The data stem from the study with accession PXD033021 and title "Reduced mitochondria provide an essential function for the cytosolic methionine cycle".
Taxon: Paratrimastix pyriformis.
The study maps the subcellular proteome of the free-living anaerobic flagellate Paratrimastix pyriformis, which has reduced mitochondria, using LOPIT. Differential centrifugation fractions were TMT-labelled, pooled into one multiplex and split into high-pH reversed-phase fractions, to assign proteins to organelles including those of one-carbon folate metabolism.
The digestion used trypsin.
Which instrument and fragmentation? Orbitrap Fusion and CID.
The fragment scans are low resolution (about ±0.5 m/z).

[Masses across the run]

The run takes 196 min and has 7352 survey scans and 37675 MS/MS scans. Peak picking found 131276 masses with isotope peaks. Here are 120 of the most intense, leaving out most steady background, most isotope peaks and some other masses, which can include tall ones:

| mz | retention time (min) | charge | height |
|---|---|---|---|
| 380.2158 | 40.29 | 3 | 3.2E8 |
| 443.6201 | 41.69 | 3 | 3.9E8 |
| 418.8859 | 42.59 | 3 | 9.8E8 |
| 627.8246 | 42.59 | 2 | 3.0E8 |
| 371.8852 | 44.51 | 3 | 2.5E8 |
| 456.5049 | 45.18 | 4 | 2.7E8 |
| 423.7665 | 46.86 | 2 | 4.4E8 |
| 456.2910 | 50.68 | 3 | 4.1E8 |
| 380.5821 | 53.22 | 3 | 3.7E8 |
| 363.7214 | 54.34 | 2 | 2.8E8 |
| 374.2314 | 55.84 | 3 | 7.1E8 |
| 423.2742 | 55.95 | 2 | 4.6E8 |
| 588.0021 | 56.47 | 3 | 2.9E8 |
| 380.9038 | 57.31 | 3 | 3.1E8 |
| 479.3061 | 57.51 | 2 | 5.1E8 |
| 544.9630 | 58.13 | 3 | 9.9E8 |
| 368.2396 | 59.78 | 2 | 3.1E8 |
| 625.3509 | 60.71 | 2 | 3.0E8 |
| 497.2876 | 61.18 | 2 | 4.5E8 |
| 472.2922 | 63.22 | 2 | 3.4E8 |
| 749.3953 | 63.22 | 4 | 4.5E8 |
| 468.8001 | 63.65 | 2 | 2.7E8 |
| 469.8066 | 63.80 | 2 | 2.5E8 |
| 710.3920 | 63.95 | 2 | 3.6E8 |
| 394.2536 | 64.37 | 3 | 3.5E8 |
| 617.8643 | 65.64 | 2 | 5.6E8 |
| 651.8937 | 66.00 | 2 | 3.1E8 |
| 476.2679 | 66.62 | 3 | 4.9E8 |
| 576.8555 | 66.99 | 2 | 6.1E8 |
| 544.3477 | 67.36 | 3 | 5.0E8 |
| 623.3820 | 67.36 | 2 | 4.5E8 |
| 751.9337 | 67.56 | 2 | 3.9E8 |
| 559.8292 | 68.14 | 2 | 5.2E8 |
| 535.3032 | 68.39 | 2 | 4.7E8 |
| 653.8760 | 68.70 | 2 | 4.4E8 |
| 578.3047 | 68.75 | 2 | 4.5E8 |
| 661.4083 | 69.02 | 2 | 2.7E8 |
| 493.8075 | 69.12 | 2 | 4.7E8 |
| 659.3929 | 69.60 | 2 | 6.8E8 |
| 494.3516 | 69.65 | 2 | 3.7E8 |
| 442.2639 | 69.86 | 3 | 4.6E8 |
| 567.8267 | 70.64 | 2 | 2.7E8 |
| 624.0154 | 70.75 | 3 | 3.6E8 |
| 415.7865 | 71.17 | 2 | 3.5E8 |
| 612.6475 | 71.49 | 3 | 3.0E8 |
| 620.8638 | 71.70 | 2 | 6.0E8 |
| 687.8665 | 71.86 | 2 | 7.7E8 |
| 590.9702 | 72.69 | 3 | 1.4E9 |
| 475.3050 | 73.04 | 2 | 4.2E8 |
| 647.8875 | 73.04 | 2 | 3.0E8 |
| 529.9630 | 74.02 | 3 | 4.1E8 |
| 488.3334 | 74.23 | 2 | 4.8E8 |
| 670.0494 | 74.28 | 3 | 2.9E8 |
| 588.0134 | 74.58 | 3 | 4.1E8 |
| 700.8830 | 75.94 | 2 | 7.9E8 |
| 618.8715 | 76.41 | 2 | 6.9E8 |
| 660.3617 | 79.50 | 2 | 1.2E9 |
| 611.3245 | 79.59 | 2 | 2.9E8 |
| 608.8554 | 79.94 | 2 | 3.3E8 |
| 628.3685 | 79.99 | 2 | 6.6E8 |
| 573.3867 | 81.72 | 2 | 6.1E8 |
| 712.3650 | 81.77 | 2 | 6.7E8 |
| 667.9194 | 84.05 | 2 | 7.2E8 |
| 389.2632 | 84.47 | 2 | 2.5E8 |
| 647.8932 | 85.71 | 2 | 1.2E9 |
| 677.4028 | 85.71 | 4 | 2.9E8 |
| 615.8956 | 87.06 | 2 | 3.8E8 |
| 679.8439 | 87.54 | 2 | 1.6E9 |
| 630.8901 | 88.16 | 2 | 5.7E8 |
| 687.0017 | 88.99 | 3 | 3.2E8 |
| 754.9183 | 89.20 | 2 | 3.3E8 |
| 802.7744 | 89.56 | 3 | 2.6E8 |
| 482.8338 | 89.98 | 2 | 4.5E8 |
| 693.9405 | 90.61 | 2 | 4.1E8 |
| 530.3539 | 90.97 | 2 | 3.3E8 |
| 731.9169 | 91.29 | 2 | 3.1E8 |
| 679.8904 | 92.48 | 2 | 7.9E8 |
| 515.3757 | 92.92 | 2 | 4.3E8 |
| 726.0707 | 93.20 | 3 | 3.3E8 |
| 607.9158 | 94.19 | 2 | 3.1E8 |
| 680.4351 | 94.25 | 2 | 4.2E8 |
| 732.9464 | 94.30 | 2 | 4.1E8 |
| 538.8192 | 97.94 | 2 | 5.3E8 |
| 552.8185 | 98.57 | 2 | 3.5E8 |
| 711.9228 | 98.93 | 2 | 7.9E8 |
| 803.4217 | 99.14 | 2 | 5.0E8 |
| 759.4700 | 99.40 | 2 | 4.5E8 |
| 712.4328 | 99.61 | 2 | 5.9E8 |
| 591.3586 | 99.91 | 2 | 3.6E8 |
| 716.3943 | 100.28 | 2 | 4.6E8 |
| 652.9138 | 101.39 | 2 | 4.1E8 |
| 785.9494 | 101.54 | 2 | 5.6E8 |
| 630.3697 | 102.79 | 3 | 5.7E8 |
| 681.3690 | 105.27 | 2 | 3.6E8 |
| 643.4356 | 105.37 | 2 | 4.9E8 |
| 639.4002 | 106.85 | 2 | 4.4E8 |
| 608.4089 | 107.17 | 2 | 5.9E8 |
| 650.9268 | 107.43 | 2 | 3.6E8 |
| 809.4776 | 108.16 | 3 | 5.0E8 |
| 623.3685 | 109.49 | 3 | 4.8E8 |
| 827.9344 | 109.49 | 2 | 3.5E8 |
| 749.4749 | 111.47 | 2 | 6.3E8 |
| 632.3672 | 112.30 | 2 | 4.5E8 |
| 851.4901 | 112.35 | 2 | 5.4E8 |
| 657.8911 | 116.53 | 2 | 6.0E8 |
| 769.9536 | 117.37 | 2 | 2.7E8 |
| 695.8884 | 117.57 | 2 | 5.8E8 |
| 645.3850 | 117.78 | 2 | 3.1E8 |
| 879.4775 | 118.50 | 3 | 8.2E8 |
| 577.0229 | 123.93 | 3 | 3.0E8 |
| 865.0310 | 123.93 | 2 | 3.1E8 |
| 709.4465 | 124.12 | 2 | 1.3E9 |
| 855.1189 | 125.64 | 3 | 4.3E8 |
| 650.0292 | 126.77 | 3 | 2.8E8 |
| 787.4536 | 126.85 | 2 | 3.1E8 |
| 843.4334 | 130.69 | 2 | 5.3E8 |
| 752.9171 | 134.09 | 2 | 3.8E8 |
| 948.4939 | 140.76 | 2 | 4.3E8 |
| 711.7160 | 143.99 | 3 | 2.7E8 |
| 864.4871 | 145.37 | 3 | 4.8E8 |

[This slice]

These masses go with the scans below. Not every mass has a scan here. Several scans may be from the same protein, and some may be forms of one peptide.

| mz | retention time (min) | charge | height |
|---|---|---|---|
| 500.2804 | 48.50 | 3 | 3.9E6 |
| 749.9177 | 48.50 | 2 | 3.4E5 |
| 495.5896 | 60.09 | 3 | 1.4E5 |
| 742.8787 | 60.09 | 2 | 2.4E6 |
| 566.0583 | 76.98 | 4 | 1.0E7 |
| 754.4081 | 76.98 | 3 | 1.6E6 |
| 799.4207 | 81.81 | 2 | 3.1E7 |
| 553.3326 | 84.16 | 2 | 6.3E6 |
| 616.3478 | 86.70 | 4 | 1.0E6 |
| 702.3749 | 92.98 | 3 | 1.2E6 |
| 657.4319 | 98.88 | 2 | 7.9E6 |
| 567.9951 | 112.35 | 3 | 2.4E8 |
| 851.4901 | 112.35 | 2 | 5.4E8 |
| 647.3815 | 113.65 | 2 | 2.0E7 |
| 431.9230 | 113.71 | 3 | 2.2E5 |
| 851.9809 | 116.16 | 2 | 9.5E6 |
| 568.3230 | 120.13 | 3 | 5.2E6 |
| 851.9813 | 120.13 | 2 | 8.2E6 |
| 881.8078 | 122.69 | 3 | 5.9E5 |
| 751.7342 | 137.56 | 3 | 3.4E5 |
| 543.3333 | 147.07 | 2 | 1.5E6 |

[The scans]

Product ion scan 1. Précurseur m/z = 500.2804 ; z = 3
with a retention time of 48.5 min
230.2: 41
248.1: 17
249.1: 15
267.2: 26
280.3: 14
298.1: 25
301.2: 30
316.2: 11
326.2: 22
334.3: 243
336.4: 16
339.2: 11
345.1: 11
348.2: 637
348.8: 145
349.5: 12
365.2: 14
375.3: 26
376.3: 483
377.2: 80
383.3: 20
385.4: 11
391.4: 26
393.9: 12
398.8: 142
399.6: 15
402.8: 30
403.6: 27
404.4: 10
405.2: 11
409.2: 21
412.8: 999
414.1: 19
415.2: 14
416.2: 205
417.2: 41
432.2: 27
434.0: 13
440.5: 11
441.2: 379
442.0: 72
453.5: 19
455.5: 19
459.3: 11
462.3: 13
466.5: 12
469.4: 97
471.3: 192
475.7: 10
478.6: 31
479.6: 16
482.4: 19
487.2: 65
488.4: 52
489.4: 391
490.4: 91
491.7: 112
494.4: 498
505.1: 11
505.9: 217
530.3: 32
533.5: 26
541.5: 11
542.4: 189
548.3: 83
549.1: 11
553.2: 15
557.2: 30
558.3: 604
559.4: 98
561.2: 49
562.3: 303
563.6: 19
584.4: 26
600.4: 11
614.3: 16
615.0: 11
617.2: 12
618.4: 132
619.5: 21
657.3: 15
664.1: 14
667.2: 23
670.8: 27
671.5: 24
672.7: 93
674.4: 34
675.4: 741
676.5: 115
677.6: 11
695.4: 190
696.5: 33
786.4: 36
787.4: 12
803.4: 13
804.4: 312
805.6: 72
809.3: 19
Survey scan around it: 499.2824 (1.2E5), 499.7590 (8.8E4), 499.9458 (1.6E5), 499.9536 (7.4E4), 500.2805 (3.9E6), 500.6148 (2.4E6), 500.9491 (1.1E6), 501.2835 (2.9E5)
Putative peptide: [TMT6plex]-ADAAHEGEIK[TMT6plex] (prob. 0.99)
Protein: 60S ribosomal protein L10a (PAPYR_5675, A0ABQ8UKK6)
Peak assignments: 301.2 is b1+; 348.2 is b5++; 376.3 is y1+; 377.2 is y1+ M+1; 402.8 is y5++; 412.8 is b6++; 416.2 is b2+; 417.2 is b2+ M+1; 441.2 is b7++; 471.3 is y6++ or y2-H2O+; 487.2 is b3+; 489.4 is y2+; 490.4 is y2+ M+1; 494.4 is prec-H2O+++; 505.9 is b8++; 542.4 is y8++; 558.3 is b4+; 559.4 is b4+ M+1; 562.3 is b9++; 618.4 is y3+; 619.5 is y3+ M+1; 675.4 is y4+; 676.5 is y4+ M+1; 695.4 is b5+; 696.5 is b5+ M+1; 786.4 is y5-H2O+; 787.4 is y5-H2O+ M+1; 804.4 is y5+; 805.6 is y5+ M+1

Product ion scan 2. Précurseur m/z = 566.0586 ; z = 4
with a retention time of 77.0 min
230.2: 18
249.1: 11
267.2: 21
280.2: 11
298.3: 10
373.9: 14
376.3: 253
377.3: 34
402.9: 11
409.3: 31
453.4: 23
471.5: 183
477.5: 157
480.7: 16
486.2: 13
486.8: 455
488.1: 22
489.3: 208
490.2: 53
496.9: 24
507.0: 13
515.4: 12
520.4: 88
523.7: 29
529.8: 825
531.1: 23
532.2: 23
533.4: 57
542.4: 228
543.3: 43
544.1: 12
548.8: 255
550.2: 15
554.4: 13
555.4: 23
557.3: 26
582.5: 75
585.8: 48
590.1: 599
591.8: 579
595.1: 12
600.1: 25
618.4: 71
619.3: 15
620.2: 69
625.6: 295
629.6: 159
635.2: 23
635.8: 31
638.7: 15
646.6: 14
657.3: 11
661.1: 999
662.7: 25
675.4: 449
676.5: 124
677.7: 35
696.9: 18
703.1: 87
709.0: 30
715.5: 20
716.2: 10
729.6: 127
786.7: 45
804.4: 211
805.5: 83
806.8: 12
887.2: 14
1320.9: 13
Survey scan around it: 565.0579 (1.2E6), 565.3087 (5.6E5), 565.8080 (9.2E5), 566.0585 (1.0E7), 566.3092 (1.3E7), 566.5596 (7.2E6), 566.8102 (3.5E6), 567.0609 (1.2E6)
Compared with scan 1, the neutral mass is about 762.39 Da heavier. Shared peaks include scan 1's y1+, y2+, y3+, y4+, y5+ and y8++. Moved by the same mass, divided by the ion's charge: scan 1's b5++ to 729.6 (b11++ here).
Putative peptide: [TMT6plex]-RTVC[Carbamidomethyl]VFADAAHEGEIK[TMT6plex] (prob. 0.99)
Protein: 60S ribosomal protein L10a (PAPYR_5675, A0ABQ8UKK6)
Peak assignments: 376.3 is y1+; 377.3 is y1+ M+1; 471.5 is y6++; 486.8 is b11+++; 489.3 is y2+; 490.2 is y2+ M+1; 496.9 is b6++; 529.8 is b12+++; 533.4 is y8-H2O++; 542.4 is y8++; 548.8 is b13+++; 590.1 is b8++; 591.8 is b14+++; 618.4 is y3+; 619.3 is y3+ M+1; 625.6 is b9++; 629.6 is b15+++; 635.2 is y10++; 661.1 is b10++; 675.4 is y4+; 676.5 is y4+ M+1; 709.0 is y11++; 729.6 is b11++; 804.4 is y5+; 805.5 is y5+ M+1

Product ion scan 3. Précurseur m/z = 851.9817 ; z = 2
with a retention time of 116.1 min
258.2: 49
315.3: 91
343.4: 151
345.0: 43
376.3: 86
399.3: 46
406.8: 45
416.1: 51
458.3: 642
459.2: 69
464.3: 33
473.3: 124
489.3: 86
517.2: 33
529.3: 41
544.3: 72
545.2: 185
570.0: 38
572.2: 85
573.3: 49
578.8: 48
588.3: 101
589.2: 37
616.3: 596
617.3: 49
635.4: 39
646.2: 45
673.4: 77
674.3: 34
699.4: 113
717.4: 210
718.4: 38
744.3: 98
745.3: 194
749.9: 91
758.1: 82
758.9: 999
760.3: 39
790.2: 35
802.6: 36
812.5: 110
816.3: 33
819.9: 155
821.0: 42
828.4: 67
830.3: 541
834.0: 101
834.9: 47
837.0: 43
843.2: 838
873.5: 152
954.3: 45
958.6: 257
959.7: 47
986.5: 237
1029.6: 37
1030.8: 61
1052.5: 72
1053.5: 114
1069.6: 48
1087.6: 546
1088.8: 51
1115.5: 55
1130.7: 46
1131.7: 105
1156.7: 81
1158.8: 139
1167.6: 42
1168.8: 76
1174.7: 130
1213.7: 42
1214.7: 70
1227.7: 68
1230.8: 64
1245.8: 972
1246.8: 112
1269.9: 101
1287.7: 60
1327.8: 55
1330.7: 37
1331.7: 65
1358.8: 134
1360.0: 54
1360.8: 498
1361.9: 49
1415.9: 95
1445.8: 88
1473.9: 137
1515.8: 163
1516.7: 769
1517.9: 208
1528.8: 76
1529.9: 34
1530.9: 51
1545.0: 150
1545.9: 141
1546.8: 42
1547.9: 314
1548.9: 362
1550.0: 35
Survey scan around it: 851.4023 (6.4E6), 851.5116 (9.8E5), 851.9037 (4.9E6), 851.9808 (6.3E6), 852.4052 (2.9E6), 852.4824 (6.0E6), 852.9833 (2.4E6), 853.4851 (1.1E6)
Putative peptide: [TMT6plex]-IDSATLQQ[Deamidated]SIAGIR (prob. 0.80); alternatively [TMT6plex]-IDSATLQ[Deamidated]QSIAGIR (prob. 0.05)
The site of the modification is ambiguous.
Protein: 60S ribosomal protein L10a (PAPYR_5675, A0ABQ8UKK6)
Peak assignments for the leading candidate: 315.3 is a1+; 343.4 is b1+; 345.0 is y3+; 399.3 is y4-NH3+; 416.1 is y4+; 458.3 is b2+; 459.2 is b2+ M+1; 517.2 is a3+; 529.3 is y5+; 545.2 is b3+; 588.3 is a4+; 616.3 is y6+ or b4+; 699.4 is b5-H2O+; 717.4 is b5+; 718.4 is b5+ M+1; 745.3 is y7+; 802.6 is a6+; 812.5 is b6-H2O+; 830.3 is b6+; 843.2 is prec-H2O++; 873.5 is y8+; 958.6 is b7+; 959.7 is b7+ M+1; 986.5 is y9+; 1087.6 is y10+; 1088.8 is y10+ M+1; 1156.7 is b9-H2O+; 1158.8 is y11+; 1174.7 is b9+; 1227.7 is y12-H2O+; 1245.8 is y12+; 1246.8 is y12+ M+1; 1287.7 is b10+; 1330.7 is a11+; 1358.8 is b11+; 1360.8 is y13+; 1361.9 is y13+ M+1; 1415.9 is b12+; 1528.8 is b13+; 1529.9 is b13+ M+1

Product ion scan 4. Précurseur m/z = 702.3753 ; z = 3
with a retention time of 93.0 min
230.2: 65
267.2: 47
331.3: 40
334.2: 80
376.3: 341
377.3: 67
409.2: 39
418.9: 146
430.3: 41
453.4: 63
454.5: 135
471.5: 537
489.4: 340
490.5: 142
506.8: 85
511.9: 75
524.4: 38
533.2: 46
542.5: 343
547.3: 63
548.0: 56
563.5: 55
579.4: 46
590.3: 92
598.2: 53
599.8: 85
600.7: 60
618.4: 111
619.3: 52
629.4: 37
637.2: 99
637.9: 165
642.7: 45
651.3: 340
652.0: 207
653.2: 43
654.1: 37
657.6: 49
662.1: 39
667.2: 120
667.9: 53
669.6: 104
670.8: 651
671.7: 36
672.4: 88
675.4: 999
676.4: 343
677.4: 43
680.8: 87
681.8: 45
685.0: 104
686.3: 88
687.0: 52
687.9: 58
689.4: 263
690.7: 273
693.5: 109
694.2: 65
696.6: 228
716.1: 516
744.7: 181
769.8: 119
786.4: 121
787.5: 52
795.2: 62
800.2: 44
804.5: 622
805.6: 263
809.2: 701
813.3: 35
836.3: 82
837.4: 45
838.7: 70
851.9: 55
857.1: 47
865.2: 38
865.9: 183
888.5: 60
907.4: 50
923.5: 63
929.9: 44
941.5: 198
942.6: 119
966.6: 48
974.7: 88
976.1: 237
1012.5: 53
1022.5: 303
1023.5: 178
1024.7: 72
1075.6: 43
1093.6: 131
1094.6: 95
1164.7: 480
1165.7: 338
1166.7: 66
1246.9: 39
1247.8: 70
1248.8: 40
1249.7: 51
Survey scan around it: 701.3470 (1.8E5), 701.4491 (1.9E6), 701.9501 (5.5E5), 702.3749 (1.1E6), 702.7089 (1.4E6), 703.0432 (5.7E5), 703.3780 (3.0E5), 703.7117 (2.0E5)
Against scan 2, this peptide measures about 156.10 Da lighter. The peaks in common include scan 2's y1+, y2+, y3+, y4+, y5+ and y8++. Shifted by that mass, divided by the ion's charge: that scan's b8++ to 511.9 (b7++ here), b9++ to 547.3 (b8++ here), b11++ to 651.3 (b10++ here).
Putative peptide: [TMT6plex]-TVC[Carbamidomethyl]VFADAAHEGEIK[TMT6plex] (prob. 0.99)
Protein: 60S ribosomal protein L10a (PAPYR_5675, A0ABQ8UKK6)
Peak assignments: 331.3 is b1+; 376.3 is y1+; 377.3 is y1+ M+1; 430.3 is b2+; 454.5 is b6++; 471.5 is y6++ or y2-H2O+; 489.4 is y2+; 490.5 is y2+ M+1; 506.8 is y7++; 511.9 is b7++; 542.5 is y8++; 547.3 is b8++; 590.3 is b3+; 599.8 is y9++; 618.4 is y3+; 619.3 is y3+ M+1; 651.3 is b10++; 675.4 is y4+; 676.4 is y4+ M+1; 689.4 is b4+; 696.6 is prec-H2O+++; 716.1 is b11++; 744.7 is b12++; 786.4 is y5-H2O+; 804.5 is y5+; 805.6 is y5+ M+1; 809.2 is b13++; 836.3 is b5+; 837.4 is b5+ M+1; 838.7 is y13++; 865.9 is b14++; 907.4 is b6+; 923.5 is y6-H2O+; 941.5 is y6+; 942.6 is y6+ M+1; 1022.5 is b7+; 1023.5 is b7+ M+1; 1093.6 is b8+; 1094.6 is b8+ M+1; 1164.7 is b9+; 1165.7 is b9+ M+1

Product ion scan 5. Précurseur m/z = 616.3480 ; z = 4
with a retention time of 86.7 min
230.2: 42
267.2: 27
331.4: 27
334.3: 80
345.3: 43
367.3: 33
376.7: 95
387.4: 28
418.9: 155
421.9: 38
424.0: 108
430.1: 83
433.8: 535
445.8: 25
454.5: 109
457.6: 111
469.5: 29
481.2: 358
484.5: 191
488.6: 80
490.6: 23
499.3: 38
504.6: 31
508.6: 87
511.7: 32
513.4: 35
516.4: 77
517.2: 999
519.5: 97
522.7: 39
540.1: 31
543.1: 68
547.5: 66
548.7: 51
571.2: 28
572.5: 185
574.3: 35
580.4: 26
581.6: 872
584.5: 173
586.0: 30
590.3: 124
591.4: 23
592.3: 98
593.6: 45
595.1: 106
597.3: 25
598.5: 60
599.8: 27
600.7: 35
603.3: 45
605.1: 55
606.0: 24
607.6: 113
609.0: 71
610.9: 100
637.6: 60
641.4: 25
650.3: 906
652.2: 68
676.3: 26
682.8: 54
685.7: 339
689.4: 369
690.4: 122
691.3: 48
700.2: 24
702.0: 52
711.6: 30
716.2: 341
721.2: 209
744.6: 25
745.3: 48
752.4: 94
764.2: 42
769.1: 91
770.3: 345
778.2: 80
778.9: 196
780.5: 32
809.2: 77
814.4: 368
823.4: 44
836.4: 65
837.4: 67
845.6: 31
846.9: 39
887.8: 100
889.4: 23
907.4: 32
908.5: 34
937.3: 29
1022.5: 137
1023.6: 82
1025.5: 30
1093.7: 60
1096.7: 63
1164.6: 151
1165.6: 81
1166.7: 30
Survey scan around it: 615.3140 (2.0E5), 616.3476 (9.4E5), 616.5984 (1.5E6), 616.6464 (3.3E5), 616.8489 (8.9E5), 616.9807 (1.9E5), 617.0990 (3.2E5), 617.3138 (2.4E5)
Against scan 4, this peptide measures about 357.26 Da heavier. The peaks in common include that scan's b4+, b5+, b6+, b6++, b7+, b8+, b9+ and b11++. Shifted by that mass, divided by the ion's charge: scan 4's y7++ to 685.7 (y8++ here), y8++ to 721.2 (y9++ here), y9++ to 778.9 (y10++ here).
Putative peptide: [TMT6plex]-TVC[Carbamidomethyl]VFADAAHEGEIK[TMT6plex]K[TMT6plex] (prob. 0.99)
Protein: 60S ribosomal protein L10a (PAPYR_5675, A0ABQ8UKK6)
Peak assignments: 418.9 is b5++; 424.0 is y3++; 430.1 is b2+; 454.5 is b6++; 457.6 is y8+++; 481.2 is y9+++; 488.6 is y4++; 517.2 is y5++; 519.5 is y10+++; 581.6 is y6++; 590.3 is b3+; 591.4 is b3+ M+1; 592.3 is y12+++; 650.3 is y7++; 685.7 is y8++; 689.4 is b4+; 690.4 is b4+ M+1; 716.2 is b11++; 721.2 is y9++; 778.9 is y10++; 814.4 is y11++; 836.4 is b5+; 887.8 is y12++; 907.4 is b6+; 1022.5 is b7+; 1023.6 is b7+ M+1; 1093.7 is b8+; 1164.6 is b9+; 1165.6 is b9+ M+1

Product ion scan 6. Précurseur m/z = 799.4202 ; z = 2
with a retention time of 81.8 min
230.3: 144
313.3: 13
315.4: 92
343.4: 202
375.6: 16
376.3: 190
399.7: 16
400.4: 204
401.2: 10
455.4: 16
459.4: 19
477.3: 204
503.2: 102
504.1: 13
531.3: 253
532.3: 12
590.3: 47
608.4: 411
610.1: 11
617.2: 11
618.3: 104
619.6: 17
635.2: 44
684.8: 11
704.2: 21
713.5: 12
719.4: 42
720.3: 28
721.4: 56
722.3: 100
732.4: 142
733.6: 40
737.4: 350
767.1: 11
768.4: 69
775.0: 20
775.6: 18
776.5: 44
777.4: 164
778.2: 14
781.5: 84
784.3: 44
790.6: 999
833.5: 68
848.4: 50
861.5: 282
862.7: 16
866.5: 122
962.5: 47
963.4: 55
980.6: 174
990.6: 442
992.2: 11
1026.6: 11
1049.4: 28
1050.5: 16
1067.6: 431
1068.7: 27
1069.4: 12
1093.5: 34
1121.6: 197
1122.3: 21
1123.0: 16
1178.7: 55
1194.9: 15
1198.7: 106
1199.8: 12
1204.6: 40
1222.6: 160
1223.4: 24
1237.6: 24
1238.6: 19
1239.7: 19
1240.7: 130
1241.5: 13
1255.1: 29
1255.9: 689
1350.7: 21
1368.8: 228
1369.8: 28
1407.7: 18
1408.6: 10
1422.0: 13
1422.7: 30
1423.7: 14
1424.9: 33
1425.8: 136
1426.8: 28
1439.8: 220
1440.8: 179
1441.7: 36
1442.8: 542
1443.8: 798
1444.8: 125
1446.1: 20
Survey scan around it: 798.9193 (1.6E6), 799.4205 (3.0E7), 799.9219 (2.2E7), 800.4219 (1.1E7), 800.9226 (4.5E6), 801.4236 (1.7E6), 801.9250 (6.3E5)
Putative peptide: [TMT6plex]-LGMSNEEMTK[TMT6plex] (prob. 0.99)
Protein: 60S ribosomal protein L10a (PAPYR_5675, A0ABQ8UKK6)
Peak assignments: 315.4 is a1+; 343.4 is b1+; 376.3 is y1+; 400.4 is b2+; 401.2 is b2+ M+1; 477.3 is y2+; 503.2 is a3+; 531.3 is b3+; 532.3 is b3+ M+1; 608.4 is y3+; 618.3 is b4+; 719.4 is y4-H2O+; 732.4 is b5+; 737.4 is y4+; 790.6 is prec-H2O++; 833.5 is a6+; 861.5 is b6+; 862.7 is b6+ M+1; 866.5 is y5+; 963.4 is y6-NH3+; 980.6 is y6+; 990.6 is b7+; 1067.6 is y7+; 1068.7 is y7+ M+1; 1093.5 is a8+; 1121.6 is b8+; 1198.7 is y8+; 1199.8 is y8+ M+1; 1204.6 is b9-H2O+; 1222.6 is b9+; 1237.6 is y9-H2O+

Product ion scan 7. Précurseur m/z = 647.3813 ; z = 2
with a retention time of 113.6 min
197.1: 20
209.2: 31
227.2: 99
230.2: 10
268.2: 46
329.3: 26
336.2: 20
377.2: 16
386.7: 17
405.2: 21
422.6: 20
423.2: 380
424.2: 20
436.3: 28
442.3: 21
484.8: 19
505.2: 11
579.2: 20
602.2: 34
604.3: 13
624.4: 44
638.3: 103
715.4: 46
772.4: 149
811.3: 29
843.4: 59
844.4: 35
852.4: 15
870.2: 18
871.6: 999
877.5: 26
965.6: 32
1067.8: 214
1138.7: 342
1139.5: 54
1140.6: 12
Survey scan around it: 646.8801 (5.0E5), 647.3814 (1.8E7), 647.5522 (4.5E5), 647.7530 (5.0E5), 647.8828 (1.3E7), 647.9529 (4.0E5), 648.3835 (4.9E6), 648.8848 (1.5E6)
Putative peptide: [TMT6plex]-VLC[Carbamidomethyl]LGVPVAH (prob. 0.99)
Protein: 60S ribosomal protein L10a (PAPYR_5675, A0ABQ8UKK6)
Peak assignments: 209.2 is y2-H2O+; 227.2 is y2+; 329.3 is b1+; 405.2 is y4-H2O+; 423.2 is y4+; 424.2 is y4+ M+1; 442.3 is b2+; 602.2 is b3+; 638.3 is prec-H2O++; 715.4 is b4+; 772.4 is b5+; 871.6 is b6+; 965.6 is y9+; 1067.8 is b8+; 1138.7 is b9+

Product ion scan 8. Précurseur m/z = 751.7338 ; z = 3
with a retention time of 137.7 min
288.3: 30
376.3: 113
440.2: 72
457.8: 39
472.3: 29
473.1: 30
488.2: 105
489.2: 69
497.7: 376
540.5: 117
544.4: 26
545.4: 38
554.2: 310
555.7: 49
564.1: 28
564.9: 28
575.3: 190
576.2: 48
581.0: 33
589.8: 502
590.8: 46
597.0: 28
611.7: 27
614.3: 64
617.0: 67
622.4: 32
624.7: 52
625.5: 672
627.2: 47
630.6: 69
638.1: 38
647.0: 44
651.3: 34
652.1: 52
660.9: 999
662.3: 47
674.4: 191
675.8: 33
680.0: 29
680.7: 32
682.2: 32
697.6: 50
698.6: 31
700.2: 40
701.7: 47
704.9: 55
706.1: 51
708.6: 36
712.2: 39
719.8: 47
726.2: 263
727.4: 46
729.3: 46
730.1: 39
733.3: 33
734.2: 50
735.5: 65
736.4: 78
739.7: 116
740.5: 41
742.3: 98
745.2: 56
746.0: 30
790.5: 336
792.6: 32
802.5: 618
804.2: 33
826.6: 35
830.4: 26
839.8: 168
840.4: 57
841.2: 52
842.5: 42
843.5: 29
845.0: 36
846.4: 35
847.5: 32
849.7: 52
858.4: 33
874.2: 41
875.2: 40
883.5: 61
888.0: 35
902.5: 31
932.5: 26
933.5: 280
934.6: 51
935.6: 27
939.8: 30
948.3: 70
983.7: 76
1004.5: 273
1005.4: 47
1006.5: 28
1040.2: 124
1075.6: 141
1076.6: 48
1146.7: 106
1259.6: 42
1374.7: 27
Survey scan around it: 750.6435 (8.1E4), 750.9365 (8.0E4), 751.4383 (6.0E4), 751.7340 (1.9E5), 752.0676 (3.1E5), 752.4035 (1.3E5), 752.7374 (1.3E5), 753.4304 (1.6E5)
Putative peptide: [TMT6plex]-LEAAHQDLAAAMGAVSEALR (prob. 0.99)
Protein: Tubulin-specific chaperone A (PAPYR_863, A0ABQ8UT26)
Peak assignments: 376.3 is b5++; 472.3 is b2+; 488.2 is y4+; 497.7 is b7++; 554.2 is b8++; 575.3 is y5+; 576.2 is y5+ M+1; 589.8 is b9++; 614.3 is b4+; 625.5 is b10++; 660.9 is b11++; 674.4 is y6+; 726.2 is b12++; 790.5 is b14++; 802.5 is y8+; 839.8 is b15++; 933.5 is y9+; 934.6 is y9+ M+1; 1004.5 is y10+; 1005.4 is y10+ M+1; 1040.2 is b19++; 1075.6 is y11+; 1076.6 is y11+ M+1; 1146.7 is y12+; 1259.6 is y13+; 1374.7 is y14+

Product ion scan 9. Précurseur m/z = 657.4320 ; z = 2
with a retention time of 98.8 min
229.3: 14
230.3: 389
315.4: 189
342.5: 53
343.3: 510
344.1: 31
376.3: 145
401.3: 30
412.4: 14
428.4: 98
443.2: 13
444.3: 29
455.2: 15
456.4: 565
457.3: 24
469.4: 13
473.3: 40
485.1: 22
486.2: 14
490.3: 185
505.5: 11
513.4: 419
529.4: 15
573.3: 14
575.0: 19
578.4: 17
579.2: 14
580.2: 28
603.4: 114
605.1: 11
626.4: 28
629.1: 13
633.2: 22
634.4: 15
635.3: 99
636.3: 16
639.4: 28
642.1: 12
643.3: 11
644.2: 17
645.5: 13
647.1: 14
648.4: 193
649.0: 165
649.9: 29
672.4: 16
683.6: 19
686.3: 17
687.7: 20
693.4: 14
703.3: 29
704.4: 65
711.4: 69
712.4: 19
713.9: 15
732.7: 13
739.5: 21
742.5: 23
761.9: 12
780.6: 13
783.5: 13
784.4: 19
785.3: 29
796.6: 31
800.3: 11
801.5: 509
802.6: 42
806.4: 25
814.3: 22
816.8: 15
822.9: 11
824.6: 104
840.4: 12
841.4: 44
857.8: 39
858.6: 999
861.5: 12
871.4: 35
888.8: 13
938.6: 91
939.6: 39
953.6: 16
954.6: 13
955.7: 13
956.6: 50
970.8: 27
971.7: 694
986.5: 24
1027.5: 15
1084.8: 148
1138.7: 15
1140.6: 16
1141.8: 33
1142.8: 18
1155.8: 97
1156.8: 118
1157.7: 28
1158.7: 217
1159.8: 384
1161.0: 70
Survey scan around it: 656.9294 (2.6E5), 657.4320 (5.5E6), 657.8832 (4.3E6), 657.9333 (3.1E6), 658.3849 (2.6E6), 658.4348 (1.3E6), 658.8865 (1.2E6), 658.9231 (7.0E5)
Putative peptide: [TMT6plex]-LLGPTLNK[TMT6plex] (prob. 0.99)
Protein: 60S ribosomal protein L10a (PAPYR_5675, A0ABQ8UKK6)
Peak assignments: 315.4 is a1+; 343.3 is b1+; 376.3 is y1+; 401.3 is y5++; 428.4 is a2+; 456.4 is b2+; 457.3 is b2+ M+1; 473.3 is y2-NH3+; 490.3 is y2+; 513.4 is b3+; 603.4 is y3+; 648.4 is prec-H2O++; 704.4 is y4+; 711.4 is b5+; 712.4 is b5+ M+1; 796.6 is a6+; 801.5 is y5+; 802.6 is y5+ M+1; 824.6 is b6+; 841.4 is y6-NH3+; 858.6 is y6+; 938.6 is b7+; 939.6 is b7+ M+1; 971.7 is y7+

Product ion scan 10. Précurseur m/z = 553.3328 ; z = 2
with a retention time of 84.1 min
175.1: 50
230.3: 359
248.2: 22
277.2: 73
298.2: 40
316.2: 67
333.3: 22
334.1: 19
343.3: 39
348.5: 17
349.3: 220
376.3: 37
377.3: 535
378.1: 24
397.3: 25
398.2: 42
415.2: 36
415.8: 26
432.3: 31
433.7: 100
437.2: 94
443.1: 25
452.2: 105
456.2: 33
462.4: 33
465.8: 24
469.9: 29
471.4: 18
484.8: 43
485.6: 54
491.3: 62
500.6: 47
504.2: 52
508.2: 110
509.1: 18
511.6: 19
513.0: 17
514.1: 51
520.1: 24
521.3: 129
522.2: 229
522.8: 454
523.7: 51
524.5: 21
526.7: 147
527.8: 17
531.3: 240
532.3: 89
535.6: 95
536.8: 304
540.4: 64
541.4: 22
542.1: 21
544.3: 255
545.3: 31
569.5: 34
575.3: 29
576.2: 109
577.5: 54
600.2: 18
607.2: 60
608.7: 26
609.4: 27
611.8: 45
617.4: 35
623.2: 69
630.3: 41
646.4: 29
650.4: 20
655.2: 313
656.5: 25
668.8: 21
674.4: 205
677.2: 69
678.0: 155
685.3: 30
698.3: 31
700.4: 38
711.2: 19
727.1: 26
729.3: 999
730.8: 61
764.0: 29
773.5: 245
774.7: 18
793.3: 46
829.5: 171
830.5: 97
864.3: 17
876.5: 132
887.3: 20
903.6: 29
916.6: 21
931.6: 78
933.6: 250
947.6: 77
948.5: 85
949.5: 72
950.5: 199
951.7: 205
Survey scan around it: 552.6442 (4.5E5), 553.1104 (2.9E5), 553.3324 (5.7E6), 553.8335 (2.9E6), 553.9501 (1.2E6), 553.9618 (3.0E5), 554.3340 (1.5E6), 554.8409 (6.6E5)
Putative peptide: [TMT6plex]-FPTVVGTR (prob. 0.99)
Protein: 60S ribosomal protein L10a (PAPYR_5675, A0ABQ8UKK6)
Peak assignments: 175.1 is y1+; 333.3 is y3+; 349.3 is a1+; 377.3 is b1+; 378.1 is b1+ M+1; 432.3 is y4+; 456.2 is b2-H2O+; 531.3 is y5+; 532.3 is y5+ M+1; 544.3 is prec-H2O++; 575.3 is b3+; 646.4 is a4+; 674.4 is b4+; 729.3 is y7+; 773.5 is b5+; 903.6 is a7+; 931.6 is b7+

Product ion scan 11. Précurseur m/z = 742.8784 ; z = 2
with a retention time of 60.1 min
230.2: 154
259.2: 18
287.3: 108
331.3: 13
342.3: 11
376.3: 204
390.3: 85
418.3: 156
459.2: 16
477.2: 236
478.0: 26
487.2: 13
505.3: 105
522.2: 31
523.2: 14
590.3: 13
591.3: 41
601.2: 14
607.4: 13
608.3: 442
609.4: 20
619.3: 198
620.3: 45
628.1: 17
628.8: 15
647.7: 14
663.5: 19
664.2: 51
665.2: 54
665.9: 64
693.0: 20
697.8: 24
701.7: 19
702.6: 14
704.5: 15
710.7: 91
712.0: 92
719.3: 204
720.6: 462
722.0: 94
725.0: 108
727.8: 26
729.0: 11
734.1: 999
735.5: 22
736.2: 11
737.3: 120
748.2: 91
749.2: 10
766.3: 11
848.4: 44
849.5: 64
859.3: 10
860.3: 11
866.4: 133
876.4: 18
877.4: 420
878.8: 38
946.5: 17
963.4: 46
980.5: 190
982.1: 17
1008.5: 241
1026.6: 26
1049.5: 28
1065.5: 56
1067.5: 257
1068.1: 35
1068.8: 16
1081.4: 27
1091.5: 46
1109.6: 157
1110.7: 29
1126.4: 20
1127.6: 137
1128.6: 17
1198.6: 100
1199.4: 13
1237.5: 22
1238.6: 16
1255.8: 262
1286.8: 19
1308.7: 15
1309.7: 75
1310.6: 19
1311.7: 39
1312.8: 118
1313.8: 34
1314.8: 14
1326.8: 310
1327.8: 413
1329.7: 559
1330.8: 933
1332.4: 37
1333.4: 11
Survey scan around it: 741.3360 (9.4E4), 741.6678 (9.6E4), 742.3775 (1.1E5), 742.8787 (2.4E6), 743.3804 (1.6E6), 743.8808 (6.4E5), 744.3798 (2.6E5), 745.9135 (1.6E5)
Against scan 6, this peptide measures about 113.08 Da lighter. Recurring here: scan 6's y1+, y3+, y4+, y5+, y6+, y7+ and y8+. Moved by the same mass: scan 6's b2+ to 287.3 (b1+ here), b3+ to 418.3 (b2+ here), b4+ to 505.3 (b3+ here), b5+ to 619.3 (b4+ here), b6+ to 748.2 (b5+ here).
Putative peptide: [TMT6plex]-GMSNEEMTK[TMT6plex] (prob. 0.99)
Protein: 60S ribosomal protein L10a (PAPYR_5675, A0ABQ8UKK6)
Peak assignments: 287.3 is b1+; 376.3 is y1+; 390.3 is a2+; 418.3 is b2+; 477.2 is a3+ or y2+; 505.3 is b3+; 608.3 is y3+; 609.4 is y3+ M+1; 619.3 is b4+; 620.3 is b4+ M+1; 734.1 is prec-H2O++; 737.3 is y4+; 748.2 is b5+; 749.2 is b5+ M+1; 848.4 is y5-H2O+; 866.4 is y5+; 877.4 is b6+; 963.4 is y6-NH3+; 980.5 is y6+; 1008.5 is b7+; 1049.5 is y7-H2O+; 1067.5 is y7+; 1081.4 is a8+; 1091.5 is b8-H2O+; 1109.6 is b8+; 1110.7 is b8+ M+1; 1198.6 is y8+; 1199.4 is y8+ M+1

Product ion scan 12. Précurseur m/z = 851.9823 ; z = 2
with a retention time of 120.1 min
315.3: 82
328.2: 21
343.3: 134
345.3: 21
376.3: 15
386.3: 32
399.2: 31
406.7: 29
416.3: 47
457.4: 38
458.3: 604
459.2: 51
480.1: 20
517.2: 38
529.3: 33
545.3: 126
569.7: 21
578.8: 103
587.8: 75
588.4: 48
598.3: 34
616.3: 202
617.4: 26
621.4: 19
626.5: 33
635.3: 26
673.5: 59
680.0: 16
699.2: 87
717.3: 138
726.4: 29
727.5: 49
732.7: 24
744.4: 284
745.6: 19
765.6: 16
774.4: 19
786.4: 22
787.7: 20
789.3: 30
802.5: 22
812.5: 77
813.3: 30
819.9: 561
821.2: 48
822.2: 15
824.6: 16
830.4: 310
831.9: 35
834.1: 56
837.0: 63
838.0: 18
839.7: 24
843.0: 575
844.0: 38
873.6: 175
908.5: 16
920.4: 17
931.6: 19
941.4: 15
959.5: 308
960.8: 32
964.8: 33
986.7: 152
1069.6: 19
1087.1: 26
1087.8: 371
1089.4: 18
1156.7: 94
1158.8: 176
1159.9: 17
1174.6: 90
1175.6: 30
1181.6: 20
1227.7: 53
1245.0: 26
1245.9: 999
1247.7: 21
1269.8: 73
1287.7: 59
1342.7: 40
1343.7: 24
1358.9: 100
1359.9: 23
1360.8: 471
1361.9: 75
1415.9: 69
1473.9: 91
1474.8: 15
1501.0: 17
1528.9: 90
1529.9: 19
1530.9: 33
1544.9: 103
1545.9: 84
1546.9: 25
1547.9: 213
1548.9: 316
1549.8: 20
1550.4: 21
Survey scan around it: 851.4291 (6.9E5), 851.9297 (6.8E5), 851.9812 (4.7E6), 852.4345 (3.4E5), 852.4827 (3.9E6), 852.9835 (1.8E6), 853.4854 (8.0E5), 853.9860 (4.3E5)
Putative peptide: [TMT6plex]-IDSATLQ[Deamidated]QSIAGIR (prob. 0.99)
Protein: 60S ribosomal protein L10a (PAPYR_5675, A0ABQ8UKK6)
Peak assignments: 315.3 is a1+; 328.2 is y3-NH3+; 343.3 is b1+; 345.3 is y3+; 399.2 is y4-NH3+; 416.3 is y4+; 458.3 is b2+; 459.2 is b2+ M+1; 517.2 is a3+; 529.3 is y5+; 545.3 is b3+; 588.4 is a4+; 616.3 is b4+ or y6+; 699.2 is b5-H2O+; 717.3 is b5+; 726.4 is y7-H2O+; 727.5 is y7-NH3+; 744.4 is y7+; 745.6 is y7+ M+1; 802.5 is a6+; 812.5 is b6-H2O+; 813.3 is b6-H2O+ M+1; 830.4 is b6+; 843.0 is prec-H2O++; 873.6 is y8+; 959.5 is b7+; 986.7 is y9+; 1087.8 is y10+; 1156.7 is b9-H2O+; 1158.8 is y11+; 1159.9 is y11+ M+1; 1174.6 is b9+; 1175.6 is b9+ M+1; 1227.7 is y12-H2O+; 1245.9 is y12+; 1269.8 is b10-H2O+; 1287.7 is b10+; 1342.7 is y13-H2O+; 1358.9 is b11+; 1359.9 is b11+ M+1; 1360.8 is y13+; 1361.9 is y13+ M+1; 1415.9 is b12+; 1528.9 is b13+; 1529.9 is b13+ M+1

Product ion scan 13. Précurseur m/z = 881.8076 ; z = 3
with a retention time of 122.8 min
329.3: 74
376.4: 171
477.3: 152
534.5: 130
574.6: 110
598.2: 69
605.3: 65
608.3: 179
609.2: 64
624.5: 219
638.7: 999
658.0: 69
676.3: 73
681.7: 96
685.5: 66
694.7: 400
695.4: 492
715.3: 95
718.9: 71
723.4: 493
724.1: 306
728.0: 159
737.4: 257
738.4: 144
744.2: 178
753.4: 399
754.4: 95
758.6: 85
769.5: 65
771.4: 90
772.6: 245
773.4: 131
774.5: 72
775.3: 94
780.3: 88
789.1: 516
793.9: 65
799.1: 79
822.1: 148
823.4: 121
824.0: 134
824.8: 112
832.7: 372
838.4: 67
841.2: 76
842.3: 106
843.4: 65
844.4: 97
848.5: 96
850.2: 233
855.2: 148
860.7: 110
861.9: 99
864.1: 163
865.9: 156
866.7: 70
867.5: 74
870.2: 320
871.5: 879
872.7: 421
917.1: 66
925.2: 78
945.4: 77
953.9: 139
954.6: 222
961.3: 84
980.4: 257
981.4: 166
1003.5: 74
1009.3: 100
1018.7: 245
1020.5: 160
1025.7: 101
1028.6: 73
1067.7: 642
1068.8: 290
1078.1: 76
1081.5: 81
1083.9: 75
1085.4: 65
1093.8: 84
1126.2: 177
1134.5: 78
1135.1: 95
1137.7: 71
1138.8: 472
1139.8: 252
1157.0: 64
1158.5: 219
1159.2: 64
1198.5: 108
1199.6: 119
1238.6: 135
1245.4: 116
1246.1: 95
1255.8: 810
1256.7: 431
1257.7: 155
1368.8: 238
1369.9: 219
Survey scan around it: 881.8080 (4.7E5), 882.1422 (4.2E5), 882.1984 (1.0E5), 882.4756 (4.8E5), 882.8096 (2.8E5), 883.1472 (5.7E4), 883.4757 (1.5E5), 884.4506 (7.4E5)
Compared with scan 6, this peptide measures about 1045.58 Da heavier. The peaks in common include scan 6's y1+, y2+, y3+, y4+, y6+ and y8+.
Putative peptide: [TMT6plex]-VLC[Carbamidomethyl]LGVPVAHLGMSNEEMTK[TMT6plex] (prob. 0.99)
Protein: 60S ribosomal protein L10a (PAPYR_5675, A0ABQ8UKK6)
Peak assignments: 329.3 is b1+; 376.4 is y1+; 477.3 is y2+; 534.5 is y7++ or b8++; 608.3 is y3+; 609.2 is y3+ M+1; 638.7 is b10++; 681.7 is y17+++; 695.4 is b11++; 723.4 is b12++; 737.4 is y4+; 738.4 is y4+ M+1; 753.4 is y11++; 772.6 is b5+; 773.4 is b5+ M+1; 789.1 is y12++ or b13++; 832.7 is b14++; 838.4 is y13++; 848.5 is y5-H2O+; 871.5 is b6+; 872.7 is b6+ M+1; 980.4 is y6+; 981.4 is y6+ M+1; 1018.7 is b17++; 1067.7 is y7+ or b8+; 1138.8 is b9+; 1139.8 is b9+ M+1; 1158.5 is y19++; 1198.5 is y8+; 1238.6 is y9-NH3+; 1255.8 is y9+; 1256.7 is y9+ M+1; 1368.8 is y10+; 1369.9 is y10+ M+1

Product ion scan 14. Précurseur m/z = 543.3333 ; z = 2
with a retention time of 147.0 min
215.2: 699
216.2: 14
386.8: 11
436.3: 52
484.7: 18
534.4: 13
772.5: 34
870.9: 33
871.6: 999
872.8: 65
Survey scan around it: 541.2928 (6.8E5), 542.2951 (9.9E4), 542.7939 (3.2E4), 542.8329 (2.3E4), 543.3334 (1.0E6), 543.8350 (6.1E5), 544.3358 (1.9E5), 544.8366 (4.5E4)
Against scan 7, this peptide measures about 208.10 Da lighter. The peaks in common include that scan's b5+ and b6+. Shifted by that mass: that scan's y4+ to 215.2 (y2+ here).
Putative peptide: [TMT6plex]-VLC[Carbamidomethyl]LGVPV (prob. 0.85); alternatively something else (prob. 0.15)
Protein: 60S ribosomal protein L10a (PAPYR_5675, A0ABQ8UKK6)
Peak assignments: 215.2 is y2+; 772.5 is b5+; 871.6 is b6+

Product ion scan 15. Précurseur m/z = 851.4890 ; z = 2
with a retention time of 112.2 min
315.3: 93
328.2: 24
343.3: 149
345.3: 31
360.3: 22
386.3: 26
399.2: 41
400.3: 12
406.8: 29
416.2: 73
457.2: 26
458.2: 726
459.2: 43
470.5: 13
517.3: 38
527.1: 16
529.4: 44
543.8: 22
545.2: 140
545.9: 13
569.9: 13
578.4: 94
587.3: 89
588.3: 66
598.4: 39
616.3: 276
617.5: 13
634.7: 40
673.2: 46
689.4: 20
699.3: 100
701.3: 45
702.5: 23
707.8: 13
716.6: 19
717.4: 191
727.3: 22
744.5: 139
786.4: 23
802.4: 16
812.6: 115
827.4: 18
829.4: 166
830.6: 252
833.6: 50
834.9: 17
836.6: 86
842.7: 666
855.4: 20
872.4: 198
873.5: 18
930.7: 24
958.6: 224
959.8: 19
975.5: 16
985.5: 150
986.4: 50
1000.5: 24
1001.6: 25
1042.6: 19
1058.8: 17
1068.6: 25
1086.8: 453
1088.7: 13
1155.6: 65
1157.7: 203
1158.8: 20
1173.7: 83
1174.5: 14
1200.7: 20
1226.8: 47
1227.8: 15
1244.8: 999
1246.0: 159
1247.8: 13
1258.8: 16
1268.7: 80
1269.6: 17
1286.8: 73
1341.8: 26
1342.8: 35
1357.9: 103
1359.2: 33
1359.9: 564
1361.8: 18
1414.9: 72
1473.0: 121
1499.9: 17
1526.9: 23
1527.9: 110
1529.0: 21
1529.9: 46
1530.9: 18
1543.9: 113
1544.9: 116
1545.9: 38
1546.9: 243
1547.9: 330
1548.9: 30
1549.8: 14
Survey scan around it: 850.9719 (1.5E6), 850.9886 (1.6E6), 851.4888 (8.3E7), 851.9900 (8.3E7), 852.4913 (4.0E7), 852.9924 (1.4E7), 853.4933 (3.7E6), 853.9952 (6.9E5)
Compared with scan 12, this peptide measures about 0.99 Da lighter. Shared peaks include scan 12's b2+, b3+, b5+, b6+, y3+, y4+, y5+ and y7+.
Putative peptide: [TMT6plex]-IDSATLQQSIAGIR (prob. 0.99)
Protein: 60S ribosomal protein L10a (PAPYR_5675, A0ABQ8UKK6)
Peak assignments: 315.3 is a1+; 328.2 is y3-NH3+; 343.3 is b1+; 345.3 is y3+; 399.2 is y4-NH3+; 400.3 is y4-NH3+ M+1; 416.2 is y4+; 458.2 is b2+; 459.2 is b2+ M+1; 517.3 is a3+; 529.4 is y5+; 545.2 is b3+; 616.3 is y6+ or b4+; 699.3 is b5-H2O+; 717.4 is b5+; 744.5 is y7+; 812.6 is b6-H2O+; 830.6 is b6+; 842.7 is prec-H2O++; 855.4 is y8-NH3+; 872.4 is y8+; 873.5 is y8+ M+1; 930.7 is a7+; 958.6 is b7+; 959.8 is b7+ M+1; 985.5 is y9+; 986.4 is y9+ M+1; 1086.8 is y10+; 1155.6 is b9-H2O+; 1157.7 is y11+; 1158.8 is y11+ M+1; 1173.7 is b9+; 1174.5 is b9+ M+1; 1226.8 is y12-H2O+; 1227.8 is y12-H2O+ M+1; 1244.8 is y12+; 1246.0 is y12+ M+1; 1268.7 is b10-H2O+; 1286.8 is b10+; 1341.8 is y13-H2O+; 1342.8 is y13-NH3+; 1357.9 is b11+; 1359.9 is y13+; 1414.9 is b12+; 1527.9 is b13+; 1529.0 is b13+ M+1

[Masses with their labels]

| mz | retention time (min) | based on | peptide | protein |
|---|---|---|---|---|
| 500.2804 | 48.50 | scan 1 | [TMT6plex]-ADAAHEGEIK[TMT6plex] | 60S ribosomal protein L10a (A0ABQ8UKK6) |
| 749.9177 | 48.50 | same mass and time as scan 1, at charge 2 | [TMT6plex]-ADAAHEGEIK[TMT6plex] | 60S ribosomal protein L10a (A0ABQ8UKK6) |
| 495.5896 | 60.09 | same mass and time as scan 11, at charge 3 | [TMT6plex]-GMSNEEMTK[TMT6plex] | 60S ribosomal protein L10a (A0ABQ8UKK6) |
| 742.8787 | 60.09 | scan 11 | [TMT6plex]-GMSNEEMTK[TMT6plex] | 60S ribosomal protein L10a (A0ABQ8UKK6) |
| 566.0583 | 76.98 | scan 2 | [TMT6plex]-RTVC[Carbamidomethyl]VFADAAHEGEIK[TMT6plex] | 60S ribosomal protein L10a (A0ABQ8UKK6) |
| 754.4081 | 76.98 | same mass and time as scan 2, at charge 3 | [TMT6plex]-RTVC[Carbamidomethyl]VFADAAHEGEIK[TMT6plex] | 60S ribosomal protein L10a (A0ABQ8UKK6) |
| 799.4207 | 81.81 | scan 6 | [TMT6plex]-LGMSNEEMTK[TMT6plex] | 60S ribosomal protein L10a (A0ABQ8UKK6) |
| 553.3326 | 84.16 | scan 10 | [TMT6plex]-FPTVVGTR | 60S ribosomal protein L10a (A0ABQ8UKK6) |
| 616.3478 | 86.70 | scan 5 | [TMT6plex]-TVC[Carbamidomethyl]VFADAAHEGEIK[TMT6plex]K[TMT6plex] | 60S ribosomal protein L10a (A0ABQ8UKK6) |
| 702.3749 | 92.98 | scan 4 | [TMT6plex]-TVC[Carbamidomethyl]VFADAAHEGEIK[TMT6plex] | 60S ribosomal protein L10a (A0ABQ8UKK6) |
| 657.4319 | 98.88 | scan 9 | [TMT6plex]-LLGPTLNK[TMT6plex] | 60S ribosomal protein L10a (A0ABQ8UKK6) |
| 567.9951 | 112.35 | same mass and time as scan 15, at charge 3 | [TMT6plex]-IDSATLQQSIAGIR | 60S ribosomal protein L10a (A0ABQ8UKK6) |
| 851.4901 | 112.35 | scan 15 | [TMT6plex]-IDSATLQQSIAGIR | 60S ribosomal protein L10a (A0ABQ8UKK6) |
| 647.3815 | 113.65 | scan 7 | [TMT6plex]-VLC[Carbamidomethyl]LGVPVAH | 60S ribosomal protein L10a (A0ABQ8UKK6) |
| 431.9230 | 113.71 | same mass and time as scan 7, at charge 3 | [TMT6plex]-VLC[Carbamidomethyl]LGVPVAH | 60S ribosomal protein L10a (A0ABQ8UKK6) |
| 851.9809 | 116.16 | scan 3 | [TMT6plex]-IDSATLQQ[Deamidated]SIAGIR (site uncertain) | 60S ribosomal protein L10a (A0ABQ8UKK6) |
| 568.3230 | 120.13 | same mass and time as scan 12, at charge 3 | [TMT6plex]-IDSATLQ[Deamidated]QSIAGIR | 60S ribosomal protein L10a (A0ABQ8UKK6) |
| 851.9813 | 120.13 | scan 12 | [TMT6plex]-IDSATLQ[Deamidated]QSIAGIR | 60S ribosomal protein L10a (A0ABQ8UKK6) |
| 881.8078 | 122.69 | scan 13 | [TMT6plex]-VLC[Carbamidomethyl]LGVPVAHLGMSNEEMTK[TMT6plex] | 60S ribosomal protein L10a (A0ABQ8UKK6) |
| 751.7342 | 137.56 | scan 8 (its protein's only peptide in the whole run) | [TMT6plex]-LEAAHQDLAAAMGAVSEALR | Tubulin-specific chaperone A (A0ABQ8UT26) (rests on one peptide) |
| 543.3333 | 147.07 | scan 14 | [TMT6plex]-VLC[Carbamidomethyl]LGVPV | 60S ribosomal protein L10a (A0ABQ8UKK6) |

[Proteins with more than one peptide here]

- Scans 1, 2, 3, 4, 5, 6, 7, 9, 10, 11, 12, 13, 14 and 15: 12 peptides of 60S ribosomal protein L10a (PAPYR_5675, A0ABQ8UKK6). These scans cover residues 4-17, 62-78, 127-134, 138-145 and 166-185 of its 221 residues.